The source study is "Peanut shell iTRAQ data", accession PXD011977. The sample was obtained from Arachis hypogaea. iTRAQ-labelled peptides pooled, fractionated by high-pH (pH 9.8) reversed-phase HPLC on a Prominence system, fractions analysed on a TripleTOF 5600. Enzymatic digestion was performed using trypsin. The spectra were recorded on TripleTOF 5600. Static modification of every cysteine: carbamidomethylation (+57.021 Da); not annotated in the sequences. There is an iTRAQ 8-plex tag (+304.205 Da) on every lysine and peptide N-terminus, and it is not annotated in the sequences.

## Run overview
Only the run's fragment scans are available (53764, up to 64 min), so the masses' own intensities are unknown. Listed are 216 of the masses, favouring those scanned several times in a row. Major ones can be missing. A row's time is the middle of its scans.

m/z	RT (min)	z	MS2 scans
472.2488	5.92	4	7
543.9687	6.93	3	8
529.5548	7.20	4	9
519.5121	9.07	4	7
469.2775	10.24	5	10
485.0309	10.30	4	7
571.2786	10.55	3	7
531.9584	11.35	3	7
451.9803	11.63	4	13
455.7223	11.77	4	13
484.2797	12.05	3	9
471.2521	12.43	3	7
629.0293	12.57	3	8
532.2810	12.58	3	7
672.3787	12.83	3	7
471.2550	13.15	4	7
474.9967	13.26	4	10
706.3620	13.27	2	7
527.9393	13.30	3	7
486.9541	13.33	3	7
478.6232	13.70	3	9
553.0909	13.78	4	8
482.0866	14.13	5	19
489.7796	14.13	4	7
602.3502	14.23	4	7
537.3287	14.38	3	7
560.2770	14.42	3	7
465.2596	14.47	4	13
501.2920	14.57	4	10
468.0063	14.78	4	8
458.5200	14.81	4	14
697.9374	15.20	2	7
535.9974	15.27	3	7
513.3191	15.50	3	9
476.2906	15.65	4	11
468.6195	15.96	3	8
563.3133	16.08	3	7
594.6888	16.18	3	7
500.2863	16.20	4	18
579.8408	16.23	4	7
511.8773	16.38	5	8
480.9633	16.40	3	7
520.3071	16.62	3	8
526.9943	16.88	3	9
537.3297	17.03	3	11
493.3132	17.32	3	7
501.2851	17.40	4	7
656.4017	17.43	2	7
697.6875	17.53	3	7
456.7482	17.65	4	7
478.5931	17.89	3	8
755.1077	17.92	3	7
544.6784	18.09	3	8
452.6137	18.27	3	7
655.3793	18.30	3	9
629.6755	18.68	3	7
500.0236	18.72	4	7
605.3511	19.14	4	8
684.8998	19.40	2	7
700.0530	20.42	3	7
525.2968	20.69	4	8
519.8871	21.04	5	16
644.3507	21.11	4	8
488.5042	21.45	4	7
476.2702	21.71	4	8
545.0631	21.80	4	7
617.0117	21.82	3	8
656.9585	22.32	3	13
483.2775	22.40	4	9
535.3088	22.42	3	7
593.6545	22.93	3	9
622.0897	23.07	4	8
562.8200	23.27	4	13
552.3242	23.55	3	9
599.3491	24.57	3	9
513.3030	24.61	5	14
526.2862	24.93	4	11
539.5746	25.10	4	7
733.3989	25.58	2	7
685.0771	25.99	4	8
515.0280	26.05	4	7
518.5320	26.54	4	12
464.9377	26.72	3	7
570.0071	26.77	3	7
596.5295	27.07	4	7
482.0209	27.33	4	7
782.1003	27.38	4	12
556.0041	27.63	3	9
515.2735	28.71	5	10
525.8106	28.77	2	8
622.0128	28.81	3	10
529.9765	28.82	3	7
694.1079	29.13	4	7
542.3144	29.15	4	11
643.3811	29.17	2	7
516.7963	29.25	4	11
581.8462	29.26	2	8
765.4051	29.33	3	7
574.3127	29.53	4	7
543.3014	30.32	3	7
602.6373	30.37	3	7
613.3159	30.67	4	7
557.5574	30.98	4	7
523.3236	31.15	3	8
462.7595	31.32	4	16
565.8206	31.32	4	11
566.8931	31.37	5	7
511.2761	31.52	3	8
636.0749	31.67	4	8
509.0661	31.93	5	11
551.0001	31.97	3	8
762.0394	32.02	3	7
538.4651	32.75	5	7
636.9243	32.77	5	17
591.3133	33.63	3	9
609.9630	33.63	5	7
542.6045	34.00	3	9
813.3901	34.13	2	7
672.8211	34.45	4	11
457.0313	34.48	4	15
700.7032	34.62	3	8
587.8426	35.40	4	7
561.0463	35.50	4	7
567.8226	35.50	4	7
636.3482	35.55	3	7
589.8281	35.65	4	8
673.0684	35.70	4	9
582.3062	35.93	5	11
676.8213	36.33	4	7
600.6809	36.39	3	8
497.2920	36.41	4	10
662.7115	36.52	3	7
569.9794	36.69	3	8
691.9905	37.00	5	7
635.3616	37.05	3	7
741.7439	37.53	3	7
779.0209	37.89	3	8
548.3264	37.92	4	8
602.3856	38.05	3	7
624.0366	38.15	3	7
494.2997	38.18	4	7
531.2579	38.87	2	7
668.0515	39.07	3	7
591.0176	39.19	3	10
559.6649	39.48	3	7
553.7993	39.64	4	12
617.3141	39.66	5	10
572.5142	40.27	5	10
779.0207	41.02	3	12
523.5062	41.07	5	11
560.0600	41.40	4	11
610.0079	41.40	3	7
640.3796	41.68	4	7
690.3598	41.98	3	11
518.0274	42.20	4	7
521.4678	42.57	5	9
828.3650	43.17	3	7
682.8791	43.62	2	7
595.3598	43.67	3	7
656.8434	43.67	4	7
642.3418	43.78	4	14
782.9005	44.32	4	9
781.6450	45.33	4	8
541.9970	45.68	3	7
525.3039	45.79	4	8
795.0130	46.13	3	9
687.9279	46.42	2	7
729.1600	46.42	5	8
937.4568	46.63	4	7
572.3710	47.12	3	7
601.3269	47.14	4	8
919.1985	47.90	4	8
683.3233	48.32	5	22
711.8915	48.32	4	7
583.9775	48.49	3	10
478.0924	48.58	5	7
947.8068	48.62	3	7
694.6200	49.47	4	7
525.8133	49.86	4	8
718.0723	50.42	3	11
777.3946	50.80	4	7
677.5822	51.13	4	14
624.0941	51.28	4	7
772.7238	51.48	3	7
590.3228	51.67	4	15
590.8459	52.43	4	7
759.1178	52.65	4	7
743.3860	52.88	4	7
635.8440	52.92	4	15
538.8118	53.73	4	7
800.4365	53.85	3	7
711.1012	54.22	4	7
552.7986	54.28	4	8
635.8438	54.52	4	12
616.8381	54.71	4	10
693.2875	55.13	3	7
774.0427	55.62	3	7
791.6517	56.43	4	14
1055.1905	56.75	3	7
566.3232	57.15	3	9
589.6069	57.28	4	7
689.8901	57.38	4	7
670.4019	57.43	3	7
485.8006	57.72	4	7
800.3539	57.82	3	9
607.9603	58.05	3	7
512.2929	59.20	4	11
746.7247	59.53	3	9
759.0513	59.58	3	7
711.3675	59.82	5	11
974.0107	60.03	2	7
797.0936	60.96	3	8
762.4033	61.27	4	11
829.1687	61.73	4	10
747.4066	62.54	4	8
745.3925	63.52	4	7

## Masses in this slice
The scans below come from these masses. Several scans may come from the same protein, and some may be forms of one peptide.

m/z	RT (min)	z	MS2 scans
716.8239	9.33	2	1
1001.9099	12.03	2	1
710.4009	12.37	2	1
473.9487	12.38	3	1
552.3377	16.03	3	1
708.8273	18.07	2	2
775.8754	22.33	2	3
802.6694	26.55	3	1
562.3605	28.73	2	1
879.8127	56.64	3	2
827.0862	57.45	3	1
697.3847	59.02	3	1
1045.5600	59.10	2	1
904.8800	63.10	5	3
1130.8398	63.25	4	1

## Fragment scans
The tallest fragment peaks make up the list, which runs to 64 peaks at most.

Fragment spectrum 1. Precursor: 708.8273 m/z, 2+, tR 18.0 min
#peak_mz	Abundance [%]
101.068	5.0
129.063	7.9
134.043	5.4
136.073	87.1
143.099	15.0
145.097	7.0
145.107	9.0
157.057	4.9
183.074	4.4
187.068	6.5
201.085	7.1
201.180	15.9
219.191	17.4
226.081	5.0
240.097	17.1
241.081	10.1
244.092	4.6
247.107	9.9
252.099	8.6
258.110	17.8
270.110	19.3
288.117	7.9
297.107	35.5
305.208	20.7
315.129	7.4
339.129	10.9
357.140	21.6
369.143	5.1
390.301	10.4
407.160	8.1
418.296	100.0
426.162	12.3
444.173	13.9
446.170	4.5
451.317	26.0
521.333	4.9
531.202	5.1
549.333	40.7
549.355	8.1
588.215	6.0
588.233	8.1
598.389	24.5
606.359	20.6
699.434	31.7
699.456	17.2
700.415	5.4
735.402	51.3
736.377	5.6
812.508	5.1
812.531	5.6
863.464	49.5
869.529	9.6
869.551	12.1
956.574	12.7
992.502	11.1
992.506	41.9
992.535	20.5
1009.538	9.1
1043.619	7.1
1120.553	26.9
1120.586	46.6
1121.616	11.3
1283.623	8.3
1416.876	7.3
Fragment matches: 134.043 is y1, 297.107 is y2, 418.296 is b1, 549.333 is b2, 606.359 is b3, 735.402 is b4, 863.464 is b5, 992.502 is b6, 1120.553 is b7, 1283.623 is b8, 407.160 is y3-H2O, 390.301 is a1, 240.097 is int(EQ-H2O), 258.110 is int(EQ), 315.129 is int(GEQ), 444.173 is int(GEQE), 446.170 is int(MGEQ), 136.073 is imm(Y)
First choice: IMGEQEQYD
Confidence: confident, 99%
Close rivals: n/a
From: Conglutin (Q647G9)

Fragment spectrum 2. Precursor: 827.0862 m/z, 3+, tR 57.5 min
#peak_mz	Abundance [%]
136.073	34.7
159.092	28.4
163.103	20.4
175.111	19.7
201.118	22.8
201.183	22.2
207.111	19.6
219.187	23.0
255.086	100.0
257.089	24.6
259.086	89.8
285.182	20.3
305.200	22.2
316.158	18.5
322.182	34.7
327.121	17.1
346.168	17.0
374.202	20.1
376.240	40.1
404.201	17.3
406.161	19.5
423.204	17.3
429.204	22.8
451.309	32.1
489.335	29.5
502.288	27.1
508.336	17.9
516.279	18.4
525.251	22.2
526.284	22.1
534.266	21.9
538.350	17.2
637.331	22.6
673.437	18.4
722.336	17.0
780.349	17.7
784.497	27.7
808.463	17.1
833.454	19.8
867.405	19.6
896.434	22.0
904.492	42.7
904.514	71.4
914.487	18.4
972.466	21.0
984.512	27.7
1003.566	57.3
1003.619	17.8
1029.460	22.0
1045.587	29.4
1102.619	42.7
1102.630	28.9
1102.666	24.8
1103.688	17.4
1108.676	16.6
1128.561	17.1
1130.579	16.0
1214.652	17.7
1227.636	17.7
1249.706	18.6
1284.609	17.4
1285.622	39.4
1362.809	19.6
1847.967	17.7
Fragment matches: 489.335 is b2, 833.454 is b5, 904.514 is b6, 1003.566 is b7, 1102.630 is b8, 1249.706 is b9, 1362.809 is b10, 722.336 is y7-NH3, 136.073 is imm(Y)
First choice: AISEQAVVFLQSYANSISFT
Confidence: probable, 90%
Close rivals: n/a
From: MICOS complex subunit MIC60 (Ahy_B03g063449, A0A444ZX73)

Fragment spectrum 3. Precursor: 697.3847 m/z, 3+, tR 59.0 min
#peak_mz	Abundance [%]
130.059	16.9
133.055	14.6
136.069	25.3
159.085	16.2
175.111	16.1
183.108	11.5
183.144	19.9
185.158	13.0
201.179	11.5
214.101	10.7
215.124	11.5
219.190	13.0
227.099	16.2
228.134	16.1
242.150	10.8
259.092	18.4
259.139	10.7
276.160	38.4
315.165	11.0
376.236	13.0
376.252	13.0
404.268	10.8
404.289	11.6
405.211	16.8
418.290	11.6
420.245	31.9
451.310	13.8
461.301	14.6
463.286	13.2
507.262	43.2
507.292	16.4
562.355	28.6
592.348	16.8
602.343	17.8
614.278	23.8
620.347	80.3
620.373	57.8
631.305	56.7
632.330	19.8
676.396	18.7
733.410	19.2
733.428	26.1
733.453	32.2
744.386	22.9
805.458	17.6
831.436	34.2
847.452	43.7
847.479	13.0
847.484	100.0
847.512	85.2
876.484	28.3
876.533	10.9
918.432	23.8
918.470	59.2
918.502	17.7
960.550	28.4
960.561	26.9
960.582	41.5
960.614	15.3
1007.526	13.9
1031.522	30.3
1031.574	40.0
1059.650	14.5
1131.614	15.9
Fragment matches: 405.211 is y3, 631.305 is y5, 744.386 is y6, 831.436 is y7, 918.470 is y8, 1031.522 is y9, 420.245 is b1, 507.262 is b2, 620.347 is b3, 733.428 is b4, 847.484 is b5, 960.561 is b6, 1059.650 is b7, 259.139 is y2-NH3, 614.278 is y5-NH3, 602.343 is b3-H2O
First choice: DSILNLVLSSLPEETR
Confidence: confident, 99%
Close rivals: n/a
From: MICOS complex subunit MIC60 (Ahy_B03g063449, A0A444ZX73)

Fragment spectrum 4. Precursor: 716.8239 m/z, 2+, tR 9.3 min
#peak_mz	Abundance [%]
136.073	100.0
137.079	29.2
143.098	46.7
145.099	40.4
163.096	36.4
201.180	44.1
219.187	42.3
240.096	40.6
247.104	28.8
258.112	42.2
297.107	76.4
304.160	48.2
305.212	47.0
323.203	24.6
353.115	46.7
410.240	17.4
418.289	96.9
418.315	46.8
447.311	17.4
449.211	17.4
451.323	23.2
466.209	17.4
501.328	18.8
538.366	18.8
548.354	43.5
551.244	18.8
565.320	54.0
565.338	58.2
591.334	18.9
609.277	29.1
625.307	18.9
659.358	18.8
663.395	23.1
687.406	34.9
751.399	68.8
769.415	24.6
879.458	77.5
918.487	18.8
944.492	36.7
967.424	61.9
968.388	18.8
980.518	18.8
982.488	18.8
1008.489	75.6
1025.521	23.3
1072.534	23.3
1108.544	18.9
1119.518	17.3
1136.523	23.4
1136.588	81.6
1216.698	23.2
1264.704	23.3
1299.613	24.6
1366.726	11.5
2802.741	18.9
Compared with scan 1, this peptide measures about 15.99 Da heavier. Shared peaks include that scan's b1 and y2. Shifted by that mass: scan 1's b2 to 565.338, b4 to 751.399, b5 to 879.458, b6 to 1008.489, b8 to 1299.613.
Fragment matches: 297.107 is y2, 418.289 is b1, 565.338 is b2, 751.399 is b4, 879.458 is b5, 1008.489 is b6, 1299.613 is b8, 944.492 is b6-CH4SO, 1119.518 is b7-NH3, 136.073 is imm(Y), 305.212 is cleaved tag, 137.079 is imm(Y) isotope
First choice: IM[Oxidation]GEQEQYD
Confidence: confident, 99%
Close rivals: n/a
From: Conglutin (Q647G9)

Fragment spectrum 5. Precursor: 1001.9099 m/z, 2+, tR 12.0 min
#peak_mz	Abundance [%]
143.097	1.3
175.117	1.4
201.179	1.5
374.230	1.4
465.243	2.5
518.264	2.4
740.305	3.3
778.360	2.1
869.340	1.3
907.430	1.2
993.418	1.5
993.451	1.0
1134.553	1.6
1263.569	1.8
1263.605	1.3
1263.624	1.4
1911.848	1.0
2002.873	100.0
Fragment matches: 175.117 is y1, 518.264 is y4, 778.360 is y6, 1263.569 is y10, 465.243 is b1, 740.305 is b3, 869.340 is b4, 993.418 is parent-NH3++
First choice: CCDELNEMENTQR
Confidence: probable, 90%
Close rivals: n/a
From: Conglutin (Q647G9)

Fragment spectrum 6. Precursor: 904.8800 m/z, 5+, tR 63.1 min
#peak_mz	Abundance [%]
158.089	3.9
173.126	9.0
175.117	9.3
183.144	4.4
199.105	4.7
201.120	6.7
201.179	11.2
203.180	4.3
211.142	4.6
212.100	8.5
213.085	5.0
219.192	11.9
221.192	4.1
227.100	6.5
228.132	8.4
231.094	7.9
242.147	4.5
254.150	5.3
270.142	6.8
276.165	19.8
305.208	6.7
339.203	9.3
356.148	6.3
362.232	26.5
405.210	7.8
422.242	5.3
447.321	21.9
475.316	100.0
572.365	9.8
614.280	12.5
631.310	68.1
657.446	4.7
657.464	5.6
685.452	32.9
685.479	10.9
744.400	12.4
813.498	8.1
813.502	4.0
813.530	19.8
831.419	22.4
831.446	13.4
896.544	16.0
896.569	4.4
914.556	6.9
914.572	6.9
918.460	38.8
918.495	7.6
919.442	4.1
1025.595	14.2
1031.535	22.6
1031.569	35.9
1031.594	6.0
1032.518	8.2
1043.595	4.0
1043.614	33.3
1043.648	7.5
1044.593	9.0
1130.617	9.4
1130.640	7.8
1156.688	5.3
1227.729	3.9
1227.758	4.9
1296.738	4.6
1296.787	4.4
Compared with scan 3, the neutral mass is about 2430.23 Da heavier. Shared peaks include scan 3's y3, y5, y6, y7, y8 and y9.
Fragment matches: 175.117 is y1, 276.165 is y2, 405.210 is y3, 631.310 is y5, 744.400 is y6, 831.419 is y7, 918.460 is y8, 1031.535 is y9, 1130.617 is y10, 362.232 is b1, 475.316 is b2, 572.365 is b3, 685.452 is b4, 813.502 is b5, 914.556 is b6, 1043.595 is b7, 1156.688 is b8, 1227.729 is b9, 614.280 is y5-NH3, 896.544 is b6-H2O, 1025.595 is b7-H2O, 1296.738 is b10-H2O, 447.321 is a2, 199.105 is int(PE-CO), 211.142 is int(LP), 227.100 is int(PE), 228.132 is int(LN), 242.147 is int(IQ), 339.203 is int(PIQ)
First choice: GLPIQTEIASLQSSLEDTDKDSILNLVLSSLPEETR
Confidence: confident, 99%
Close rivals: n/a
From: MICOS complex subunit MIC60 (Ahy_B03g063449, A0A444ZX73)

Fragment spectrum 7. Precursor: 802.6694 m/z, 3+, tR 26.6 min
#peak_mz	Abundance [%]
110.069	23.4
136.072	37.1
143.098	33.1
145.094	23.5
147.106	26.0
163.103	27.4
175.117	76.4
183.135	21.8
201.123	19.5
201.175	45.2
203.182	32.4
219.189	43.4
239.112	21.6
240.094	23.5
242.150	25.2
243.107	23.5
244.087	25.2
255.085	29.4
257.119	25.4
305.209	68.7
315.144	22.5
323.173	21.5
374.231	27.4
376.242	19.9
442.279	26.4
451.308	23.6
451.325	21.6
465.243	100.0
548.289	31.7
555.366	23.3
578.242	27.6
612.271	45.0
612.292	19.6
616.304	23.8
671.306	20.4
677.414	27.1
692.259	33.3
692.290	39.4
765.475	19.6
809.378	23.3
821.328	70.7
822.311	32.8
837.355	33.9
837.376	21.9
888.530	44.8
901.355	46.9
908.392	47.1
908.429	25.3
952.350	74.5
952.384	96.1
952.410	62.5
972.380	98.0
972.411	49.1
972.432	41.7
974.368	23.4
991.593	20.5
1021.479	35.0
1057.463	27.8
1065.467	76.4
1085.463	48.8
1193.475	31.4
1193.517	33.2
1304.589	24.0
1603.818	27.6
Fragment matches: 175.117 is y1, 578.242 is y4, 692.290 is y5, 821.328 is y6, 952.350 is y7, 1193.517 is y9, 465.243 is b1, 612.271 is b2, 901.355 is b4, 972.380 is b5, 1085.463 is b6, 837.355 is b4-CH4SO, 908.392 is b5-CH4SO, 1021.479 is b6-CH4SO
First choice: CM[Oxidation]CEALQQIMENQCDR
Confidence: confident, 99%
Close rivals: n/a
From: Conglutin (Q647G9)

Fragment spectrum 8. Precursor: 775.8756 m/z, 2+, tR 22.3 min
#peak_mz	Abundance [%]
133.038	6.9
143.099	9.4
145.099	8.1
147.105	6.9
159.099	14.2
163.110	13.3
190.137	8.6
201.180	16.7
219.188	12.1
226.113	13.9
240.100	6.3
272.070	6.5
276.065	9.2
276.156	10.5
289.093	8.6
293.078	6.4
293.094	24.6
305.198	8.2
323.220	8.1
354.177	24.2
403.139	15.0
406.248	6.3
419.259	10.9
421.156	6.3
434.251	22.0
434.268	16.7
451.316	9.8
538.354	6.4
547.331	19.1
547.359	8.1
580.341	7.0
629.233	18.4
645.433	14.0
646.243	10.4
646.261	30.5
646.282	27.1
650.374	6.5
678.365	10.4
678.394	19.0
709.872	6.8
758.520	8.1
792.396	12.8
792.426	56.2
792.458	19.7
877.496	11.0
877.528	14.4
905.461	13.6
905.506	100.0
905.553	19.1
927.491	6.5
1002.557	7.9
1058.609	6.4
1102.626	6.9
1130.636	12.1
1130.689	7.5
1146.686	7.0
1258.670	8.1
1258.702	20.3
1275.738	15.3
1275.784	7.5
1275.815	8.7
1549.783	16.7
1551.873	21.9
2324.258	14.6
Fragment matches: 293.094 is y2, 421.156 is y3, 646.261 is y5, 434.251 is b1, 547.331 is b2, 792.426 is b4, 905.506 is b5, 1002.557 is b6, 1130.636 is b7, 1258.670 is b8, 276.065 is y2-NH3, 403.139 is y3-H2O, 629.233 is y5-NH3, 650.374 is a3, 1102.626 is a7, 354.177 is int(PQQ)
First choice: ELMNLPQQCN
Confidence: confident, 99%
Close rivals: n/a
From: Conglutin (Q647G9)

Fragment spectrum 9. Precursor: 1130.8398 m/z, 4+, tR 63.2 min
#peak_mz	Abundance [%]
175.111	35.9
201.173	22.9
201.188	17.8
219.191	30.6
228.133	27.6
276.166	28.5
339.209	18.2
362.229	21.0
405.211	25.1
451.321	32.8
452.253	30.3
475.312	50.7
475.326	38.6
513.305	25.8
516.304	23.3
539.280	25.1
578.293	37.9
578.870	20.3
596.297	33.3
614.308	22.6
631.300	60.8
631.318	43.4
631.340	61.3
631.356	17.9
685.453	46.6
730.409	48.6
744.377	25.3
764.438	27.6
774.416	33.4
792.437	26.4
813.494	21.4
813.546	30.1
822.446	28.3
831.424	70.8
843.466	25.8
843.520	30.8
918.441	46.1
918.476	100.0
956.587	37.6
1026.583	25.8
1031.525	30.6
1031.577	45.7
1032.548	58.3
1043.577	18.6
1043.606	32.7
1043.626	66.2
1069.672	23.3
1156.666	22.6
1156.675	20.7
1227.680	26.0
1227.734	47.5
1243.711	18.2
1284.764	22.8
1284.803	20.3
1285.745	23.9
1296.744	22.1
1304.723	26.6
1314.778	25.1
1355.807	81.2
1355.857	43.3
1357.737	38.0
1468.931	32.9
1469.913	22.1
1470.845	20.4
The same neutral mass as scan 6, in a different charge state and at about the same time. The peaks in common include that scan's b8, b9, y2, y3, y5, y7, y8 and y9.
Fragment matches: 276.166 is y2, 405.211 is y3, 631.300 is y5, 744.377 is y6, 831.424 is y7, 918.441 is y8, 1031.525 is y9, 1243.711 is y11, 1357.737 is y12, 1470.845 is y13, 362.229 is b1, 475.312 is b2, 685.453 is b4, 1043.606 is b7, 1156.675 is b8, 1227.734 is b9, 1314.778 is b10, 1026.583 is b7-NH3, 1296.744 is b10-H2O
First choice: GLPIQTEIASLQSSLEDTDKDSILNLVLSSLPEETR
Confidence: probable, 90%
Close rivals: n/a
From: MICOS complex subunit MIC60 (Ahy_B03g063449, A0A444ZX73)

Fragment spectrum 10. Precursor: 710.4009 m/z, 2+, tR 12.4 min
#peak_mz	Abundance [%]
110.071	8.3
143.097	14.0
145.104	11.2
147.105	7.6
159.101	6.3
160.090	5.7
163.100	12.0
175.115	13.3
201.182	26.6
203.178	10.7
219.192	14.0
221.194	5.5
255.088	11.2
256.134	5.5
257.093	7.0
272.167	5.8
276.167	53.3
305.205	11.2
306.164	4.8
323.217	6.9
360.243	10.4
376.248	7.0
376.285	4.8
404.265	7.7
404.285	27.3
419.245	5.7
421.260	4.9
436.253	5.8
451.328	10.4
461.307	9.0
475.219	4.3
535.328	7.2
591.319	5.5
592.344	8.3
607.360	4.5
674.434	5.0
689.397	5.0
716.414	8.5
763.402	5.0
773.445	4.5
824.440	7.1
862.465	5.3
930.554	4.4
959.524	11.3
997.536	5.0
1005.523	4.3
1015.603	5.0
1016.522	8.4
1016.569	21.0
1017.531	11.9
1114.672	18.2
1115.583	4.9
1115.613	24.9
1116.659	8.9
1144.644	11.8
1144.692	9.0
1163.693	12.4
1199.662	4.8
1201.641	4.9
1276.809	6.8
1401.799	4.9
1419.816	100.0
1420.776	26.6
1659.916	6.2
Fragment matches: 276.167 is y2, 591.319 is y5, 862.465 is y8, 959.524 is y9, 1016.522 is y10, 404.285 is b1, 461.307 is b2, 716.414 is b5, 930.554 is b7, 1144.644 is b9, 376.285 is a1, 1116.659 is a9, 1419.816 is parent
First choice: VGPTGLTVDTR
Confidence: confident, 99%
Close rivals: n/a
From: Subtilisin-like protease SBT1.7 (Ahy_B06g085930, A0A444YW37)

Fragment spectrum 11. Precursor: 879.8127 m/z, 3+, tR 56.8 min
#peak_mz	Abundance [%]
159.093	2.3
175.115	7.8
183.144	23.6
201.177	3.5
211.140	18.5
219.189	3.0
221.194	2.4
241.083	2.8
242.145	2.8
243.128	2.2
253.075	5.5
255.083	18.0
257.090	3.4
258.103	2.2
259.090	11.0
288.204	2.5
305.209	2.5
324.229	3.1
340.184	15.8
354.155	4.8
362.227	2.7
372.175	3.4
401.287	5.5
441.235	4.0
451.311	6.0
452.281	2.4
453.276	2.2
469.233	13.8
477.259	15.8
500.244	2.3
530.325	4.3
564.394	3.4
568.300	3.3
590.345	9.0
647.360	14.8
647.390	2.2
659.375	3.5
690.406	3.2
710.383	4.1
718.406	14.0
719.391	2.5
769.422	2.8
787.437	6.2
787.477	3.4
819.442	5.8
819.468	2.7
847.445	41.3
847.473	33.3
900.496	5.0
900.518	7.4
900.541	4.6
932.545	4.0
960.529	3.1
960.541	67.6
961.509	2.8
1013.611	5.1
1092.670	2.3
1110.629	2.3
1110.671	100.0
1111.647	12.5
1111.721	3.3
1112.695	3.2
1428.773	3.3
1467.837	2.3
Fragment matches: 288.204 is y2, 401.287 is y3, 530.325 is y4, 659.375 is y5, 787.437 is y6, 900.518 is y7, 1013.611 is y8, 1110.671 is y9, 960.541 is y16++, 362.227 is b1, 477.259 is b2, 590.345 is b3, 647.360 is b4, 718.406 is b5, 847.445 is b6, 960.529 is b7, 1428.773 is b11, 769.422 is y6-H2O, 690.406 is a5, 324.229 is int(LPI), 372.175 is int(IEE), 469.233 is int(PIEE), 568.300 is int(PIEEV)
First choice: GDLGAELPIEEVPLLQEEIIR
Confidence: confident, 99%
Close rivals: n/a
From: Pyruvate kinase (DS421_19g676130, A0A6B9VHT6)

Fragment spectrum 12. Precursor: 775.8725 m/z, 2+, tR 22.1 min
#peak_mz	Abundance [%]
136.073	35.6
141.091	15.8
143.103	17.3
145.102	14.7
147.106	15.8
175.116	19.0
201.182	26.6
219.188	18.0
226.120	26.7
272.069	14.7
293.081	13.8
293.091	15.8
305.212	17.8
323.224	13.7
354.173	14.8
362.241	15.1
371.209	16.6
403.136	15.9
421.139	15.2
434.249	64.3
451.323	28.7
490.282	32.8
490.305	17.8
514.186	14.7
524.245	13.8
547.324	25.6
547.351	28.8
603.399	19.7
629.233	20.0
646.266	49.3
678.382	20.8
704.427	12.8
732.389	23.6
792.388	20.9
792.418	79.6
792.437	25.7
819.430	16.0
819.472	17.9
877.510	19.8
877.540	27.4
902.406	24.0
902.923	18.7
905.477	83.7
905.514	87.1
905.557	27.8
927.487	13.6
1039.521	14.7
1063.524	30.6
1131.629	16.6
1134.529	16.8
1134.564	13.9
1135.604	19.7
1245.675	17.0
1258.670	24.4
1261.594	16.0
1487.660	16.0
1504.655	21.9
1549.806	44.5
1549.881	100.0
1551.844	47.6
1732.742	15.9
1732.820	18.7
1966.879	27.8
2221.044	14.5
Same precursor as scan 8 and at about the same time. The peaks in common include scan 8's b1, b4, b5, b8, y2 and y5.
Fragment matches: 293.091 is y2, 646.266 is y5, 434.249 is b1, 678.382 is b3, 792.418 is b4, 905.514 is b5, 1258.670 is b8, 403.136 is y3-H2O, 629.233 is y5-NH3, 877.510 is a5, 305.212 is cleaved tag
First choice: ELMNLPQQCN
Confidence: confident, 98%
Close rivals: n/a
From: Conglutin (Q647G9)

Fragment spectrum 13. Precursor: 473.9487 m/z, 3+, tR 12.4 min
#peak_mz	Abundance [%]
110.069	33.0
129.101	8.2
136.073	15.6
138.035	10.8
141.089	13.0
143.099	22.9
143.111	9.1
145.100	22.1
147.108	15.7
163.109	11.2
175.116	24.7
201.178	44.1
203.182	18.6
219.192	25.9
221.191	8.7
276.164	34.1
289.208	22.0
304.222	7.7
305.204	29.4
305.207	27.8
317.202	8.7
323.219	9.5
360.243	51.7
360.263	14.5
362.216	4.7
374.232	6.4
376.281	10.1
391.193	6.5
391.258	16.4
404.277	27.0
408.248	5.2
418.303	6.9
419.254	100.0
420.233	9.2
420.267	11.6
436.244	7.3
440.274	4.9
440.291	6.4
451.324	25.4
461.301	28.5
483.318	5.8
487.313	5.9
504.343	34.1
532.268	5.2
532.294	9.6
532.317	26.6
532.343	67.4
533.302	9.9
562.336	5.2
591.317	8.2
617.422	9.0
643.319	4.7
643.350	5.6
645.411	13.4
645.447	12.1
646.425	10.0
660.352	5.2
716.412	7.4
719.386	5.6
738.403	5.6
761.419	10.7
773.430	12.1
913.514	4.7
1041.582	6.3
The same neutral mass as scan 10, at another charge and at about the same time. Shared peaks include scan 10's b1, b2, b5, y2 and y5.
Fragment matches: 175.116 is y1, 276.164 is y2, 391.193 is y3, 591.317 is y5, 761.419 is y7, 404.277 is b1, 461.301 is b2, 716.412 is b5, 376.281 is a1
First choice: VGPTGLTVDTR
Confidence: probable, 90%
Close rivals: n/a
From: Subtilisin-like protease SBT1.7 (Ahy_B06g085930, A0A444YW37)

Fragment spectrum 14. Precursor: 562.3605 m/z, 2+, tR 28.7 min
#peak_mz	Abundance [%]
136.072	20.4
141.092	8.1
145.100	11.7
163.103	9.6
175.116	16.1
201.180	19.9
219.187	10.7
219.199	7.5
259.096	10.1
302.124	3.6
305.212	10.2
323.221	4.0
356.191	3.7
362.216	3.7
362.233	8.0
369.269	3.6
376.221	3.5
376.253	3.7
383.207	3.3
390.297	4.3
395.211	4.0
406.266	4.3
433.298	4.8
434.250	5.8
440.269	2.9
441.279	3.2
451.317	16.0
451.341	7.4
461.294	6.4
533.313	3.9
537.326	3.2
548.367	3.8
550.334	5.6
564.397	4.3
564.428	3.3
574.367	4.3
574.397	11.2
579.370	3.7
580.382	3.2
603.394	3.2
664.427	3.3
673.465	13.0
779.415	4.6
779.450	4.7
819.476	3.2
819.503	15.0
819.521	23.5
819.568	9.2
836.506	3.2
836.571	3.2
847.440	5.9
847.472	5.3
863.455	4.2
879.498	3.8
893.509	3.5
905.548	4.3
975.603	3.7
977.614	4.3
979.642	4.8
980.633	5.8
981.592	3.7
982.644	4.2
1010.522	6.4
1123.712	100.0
Fragment matches: 175.116 is y1, 550.334 is y4, 362.233 is b1, 461.294 is b2, 574.397 is b3, 673.465 is b4, 836.506 is b5, 533.313 is y4-NH3, 1123.712 is parent, 305.212 is cleaved tag
First choice: GVLVYLR
Confidence: probable, 90%
Close rivals: n/a
From: GTP cyclohydrolase II (Ahy_B04g068952, A0A444ZB79)

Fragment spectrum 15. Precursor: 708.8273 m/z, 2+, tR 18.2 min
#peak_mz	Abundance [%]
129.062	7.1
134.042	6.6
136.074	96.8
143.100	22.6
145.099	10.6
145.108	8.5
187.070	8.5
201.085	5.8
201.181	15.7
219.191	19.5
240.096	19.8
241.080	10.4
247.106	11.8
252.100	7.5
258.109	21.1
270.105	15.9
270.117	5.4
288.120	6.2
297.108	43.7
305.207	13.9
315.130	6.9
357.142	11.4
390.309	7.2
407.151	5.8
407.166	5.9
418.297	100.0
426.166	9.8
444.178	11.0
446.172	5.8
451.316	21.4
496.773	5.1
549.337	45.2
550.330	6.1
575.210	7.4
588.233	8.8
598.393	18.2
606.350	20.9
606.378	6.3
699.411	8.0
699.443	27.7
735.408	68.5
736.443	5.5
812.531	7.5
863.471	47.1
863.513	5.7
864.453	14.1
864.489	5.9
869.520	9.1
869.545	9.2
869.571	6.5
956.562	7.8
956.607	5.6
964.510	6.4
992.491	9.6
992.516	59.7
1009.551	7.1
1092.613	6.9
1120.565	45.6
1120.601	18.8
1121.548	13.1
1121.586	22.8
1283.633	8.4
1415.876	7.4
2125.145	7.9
The same precursor as scan 1 and at about the same time. Shared peaks include that scan's b2, b3, b4, b5, b6, b7, b8 and y2.
Fragment matches: 297.108 is y2, 418.297 is b1, 549.337 is b2, 606.350 is b3, 735.408 is b4, 863.471 is b5, 992.491 is b6, 1120.565 is b7, 1283.633 is b8, 407.151 is y3-H2O, 390.309 is a1, 964.510 is a6, 187.070 is int(GE), 240.096 is int(EQ-H2O), 258.109 is int(EQ), 315.130 is int(GEQ), 446.172 is int(MGEQ), 136.074 is imm(Y)
First choice: IMGEQEQYD
Confidence: confident, 99%
Close rivals: n/a
From: Conglutin (Q647G9)

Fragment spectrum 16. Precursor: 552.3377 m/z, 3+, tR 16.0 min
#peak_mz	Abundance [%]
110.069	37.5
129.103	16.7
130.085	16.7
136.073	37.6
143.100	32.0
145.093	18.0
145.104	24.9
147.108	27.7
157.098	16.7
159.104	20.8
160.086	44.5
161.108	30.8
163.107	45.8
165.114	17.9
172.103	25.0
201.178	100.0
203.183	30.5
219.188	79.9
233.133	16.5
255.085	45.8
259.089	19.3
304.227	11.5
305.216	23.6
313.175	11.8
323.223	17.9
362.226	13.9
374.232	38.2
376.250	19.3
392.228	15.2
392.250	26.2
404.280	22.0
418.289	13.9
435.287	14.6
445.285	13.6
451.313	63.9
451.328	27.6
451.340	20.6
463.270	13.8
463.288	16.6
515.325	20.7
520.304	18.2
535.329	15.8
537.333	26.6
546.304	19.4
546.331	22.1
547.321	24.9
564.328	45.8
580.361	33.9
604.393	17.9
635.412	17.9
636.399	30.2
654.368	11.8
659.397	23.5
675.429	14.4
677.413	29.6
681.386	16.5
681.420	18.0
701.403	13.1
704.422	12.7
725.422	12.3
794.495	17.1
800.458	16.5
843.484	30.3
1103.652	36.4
Fragment matches: 451.313 is y1, 580.361 is y2, 681.420 is y3, 794.495 is y4, 546.331 is y7++, 392.250 is b1, 463.288 is b2, 564.328 is b3, 677.413 is b4, 537.333 is y7-H2O++, 659.397 is b4-H2O, 843.484 is b6-H2O, 435.287 is a2
First choice: SATLPSITEK
Confidence: confident, 99%
Close rivals: n/a
From: Pyruvate kinase (DS421_19g676130, A0A6B9VHT6)

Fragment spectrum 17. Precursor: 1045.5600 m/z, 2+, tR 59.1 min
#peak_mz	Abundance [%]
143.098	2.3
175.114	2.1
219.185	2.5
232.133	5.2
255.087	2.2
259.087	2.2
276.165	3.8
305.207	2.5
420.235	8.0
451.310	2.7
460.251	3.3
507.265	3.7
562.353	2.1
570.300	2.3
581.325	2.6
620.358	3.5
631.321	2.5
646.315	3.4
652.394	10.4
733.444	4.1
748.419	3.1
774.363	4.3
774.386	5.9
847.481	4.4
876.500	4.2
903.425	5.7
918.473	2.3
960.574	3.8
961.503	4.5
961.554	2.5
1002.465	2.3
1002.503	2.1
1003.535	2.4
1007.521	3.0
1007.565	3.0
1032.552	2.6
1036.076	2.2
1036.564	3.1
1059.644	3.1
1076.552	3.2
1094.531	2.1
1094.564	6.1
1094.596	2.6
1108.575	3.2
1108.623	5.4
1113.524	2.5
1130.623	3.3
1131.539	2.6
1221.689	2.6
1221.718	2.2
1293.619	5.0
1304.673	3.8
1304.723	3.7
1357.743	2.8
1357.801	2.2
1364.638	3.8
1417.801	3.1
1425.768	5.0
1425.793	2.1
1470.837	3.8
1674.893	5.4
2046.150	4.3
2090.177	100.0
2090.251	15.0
The same neutral mass as scan 3, in a different charge state and at about the same time. The peaks in common include that scan's b1, b2, b3, b4, b5, b6, b7 and y8.
Fragment matches: 276.165 is y2, 631.321 is y5, 918.473 is y8, 1130.623 is y10, 1357.743 is y12, 1470.837 is y13, 420.235 is b1, 507.265 is b2, 620.358 is b3, 733.444 is b4, 847.481 is b5, 960.574 is b6, 1059.644 is b7, 1036.564 is parent-H2O++, 2090.177 is parent
First choice: DSILNLVLSSLPEETR
Confidence: probable, 90%
Close rivals: n/a
From: MICOS complex subunit MIC60 (Ahy_B03g063449, A0A444ZX73)
Probable co-eluting peptide: SLFPPDFLFGVGTSAYQVEGAADIDGR, 3+, precursor 1045.17. Ions: 460.251 is y4, 646.315 is y6, 903.425 is y9, 1221.689 is b8, 1293.619 is y12

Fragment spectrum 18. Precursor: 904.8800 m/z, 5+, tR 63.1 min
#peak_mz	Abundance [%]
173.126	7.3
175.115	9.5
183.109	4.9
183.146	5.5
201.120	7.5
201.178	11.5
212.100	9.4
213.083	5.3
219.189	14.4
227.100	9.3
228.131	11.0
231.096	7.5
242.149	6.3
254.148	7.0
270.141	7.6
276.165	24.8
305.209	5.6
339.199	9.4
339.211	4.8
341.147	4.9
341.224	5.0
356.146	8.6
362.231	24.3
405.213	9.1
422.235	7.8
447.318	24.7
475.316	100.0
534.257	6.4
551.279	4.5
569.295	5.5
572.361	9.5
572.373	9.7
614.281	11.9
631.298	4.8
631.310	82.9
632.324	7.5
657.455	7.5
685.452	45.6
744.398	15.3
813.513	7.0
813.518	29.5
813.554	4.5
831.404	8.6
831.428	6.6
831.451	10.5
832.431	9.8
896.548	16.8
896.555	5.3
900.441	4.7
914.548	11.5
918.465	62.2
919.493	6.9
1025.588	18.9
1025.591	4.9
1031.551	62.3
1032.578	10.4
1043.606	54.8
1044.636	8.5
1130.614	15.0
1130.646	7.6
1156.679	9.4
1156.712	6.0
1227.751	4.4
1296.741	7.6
The same precursor as scan 6 and at about the same time. Shared peaks include scan 6's y2, y3, y5, y6, y7, y8, y9 and y10.
Fragment matches: 175.115 is y1, 276.165 is y2, 405.213 is y3, 534.257 is y4, 631.310 is y5, 744.398 is y6, 831.428 is y7, 918.465 is y8, 1031.551 is y9, 1130.614 is y10, 362.231 is b1, 475.316 is b2, 572.373 is b3, 685.452 is b4, 813.513 is b5, 914.548 is b6, 1043.606 is b7, 1156.679 is b8, 614.281 is y5-NH3, 900.441 is y8-H2O, 896.548 is b6-H2O, 1025.591 is b7-H2O, 1296.741 is b10-H2O, 447.318 is a2, 231.096 is int(TE), 242.149 is int(IQ), 356.146 is int(PEE), 569.295 is int(PIQTE)
First choice: GLPIQTEIASLQSSLEDTDKDSILNLVLSSLPEETR
Confidence: confident, 99%
Close rivals: n/a
From: MICOS complex subunit MIC60 (Ahy_B03g063449, A0A444ZX73)

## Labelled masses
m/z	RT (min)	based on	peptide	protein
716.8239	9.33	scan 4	IM[Oxidation]GEQEQYD	Conglutin (Q647G9)
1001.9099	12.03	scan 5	CCDELNEMENTQR	Conglutin (Q647G9)
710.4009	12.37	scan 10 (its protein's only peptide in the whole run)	VGPTGLTVDTR	Subtilisin-like protease SBT1.7 (A0A444YW37) (rests on one peptide)
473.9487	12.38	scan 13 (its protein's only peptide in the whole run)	VGPTGLTVDTR	Subtilisin-like protease SBT1.7 (A0A444YW37) (rests on one peptide)
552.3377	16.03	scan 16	SATLPSITEK	Pyruvate kinase (A0A6B9VHT6)
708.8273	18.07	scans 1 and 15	IMGEQEQYD	Conglutin (Q647G9)
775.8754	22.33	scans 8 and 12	ELMNLPQQCN	Conglutin (Q647G9)
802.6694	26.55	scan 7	CM[Oxidation]CEALQQIMENQCDR	Conglutin (Q647G9)
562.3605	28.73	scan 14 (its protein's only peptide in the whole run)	GVLVYLR	GTP cyclohydrolase II (A0A444ZB79) (rests on one peptide)
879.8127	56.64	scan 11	GDLGAELPIEEVPLLQEEIIR	Pyruvate kinase (A0A6B9VHT6)
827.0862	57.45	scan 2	AISEQAVVFLQSYANSISFT	MICOS complex subunit MIC60 (A0A444ZX73)
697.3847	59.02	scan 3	DSILNLVLSSLPEETR	MICOS complex subunit MIC60 (A0A444ZX73)
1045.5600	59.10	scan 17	DSILNLVLSSLPEETR	MICOS complex subunit MIC60 (A0A444ZX73)
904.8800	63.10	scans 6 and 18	GLPIQTEIASLQSSLEDTDKDSILNLVLSSLPEETR	MICOS complex subunit MIC60 (A0A444ZX73)
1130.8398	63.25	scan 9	GLPIQTEIASLQSSLEDTDKDSILNLVLSSLPEETR	MICOS complex subunit MIC60 (A0A444ZX73)

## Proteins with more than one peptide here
- Scans 1, 4, 5, 7, 8, 12 and 15: 4 peptides of Conglutin (Q647G9). These scans cover residues 55-63, 79-107 and 120-129 of its 145 residues.
- Scans 2, 3, 6, 9, 17 and 18: 3 peptides of MICOS complex subunit MIC60 (Ahy_B03g063449, A0A444ZX73). These scans cover residues 451-486 and 621-640 of its 640 residues.
- Scans 11 and 16: 2 peptides of Pyruvate kinase (DS421_19g676130, A0A6B9VHT6). These scans cover residues 269-278 and 349-369 of its 578 residues.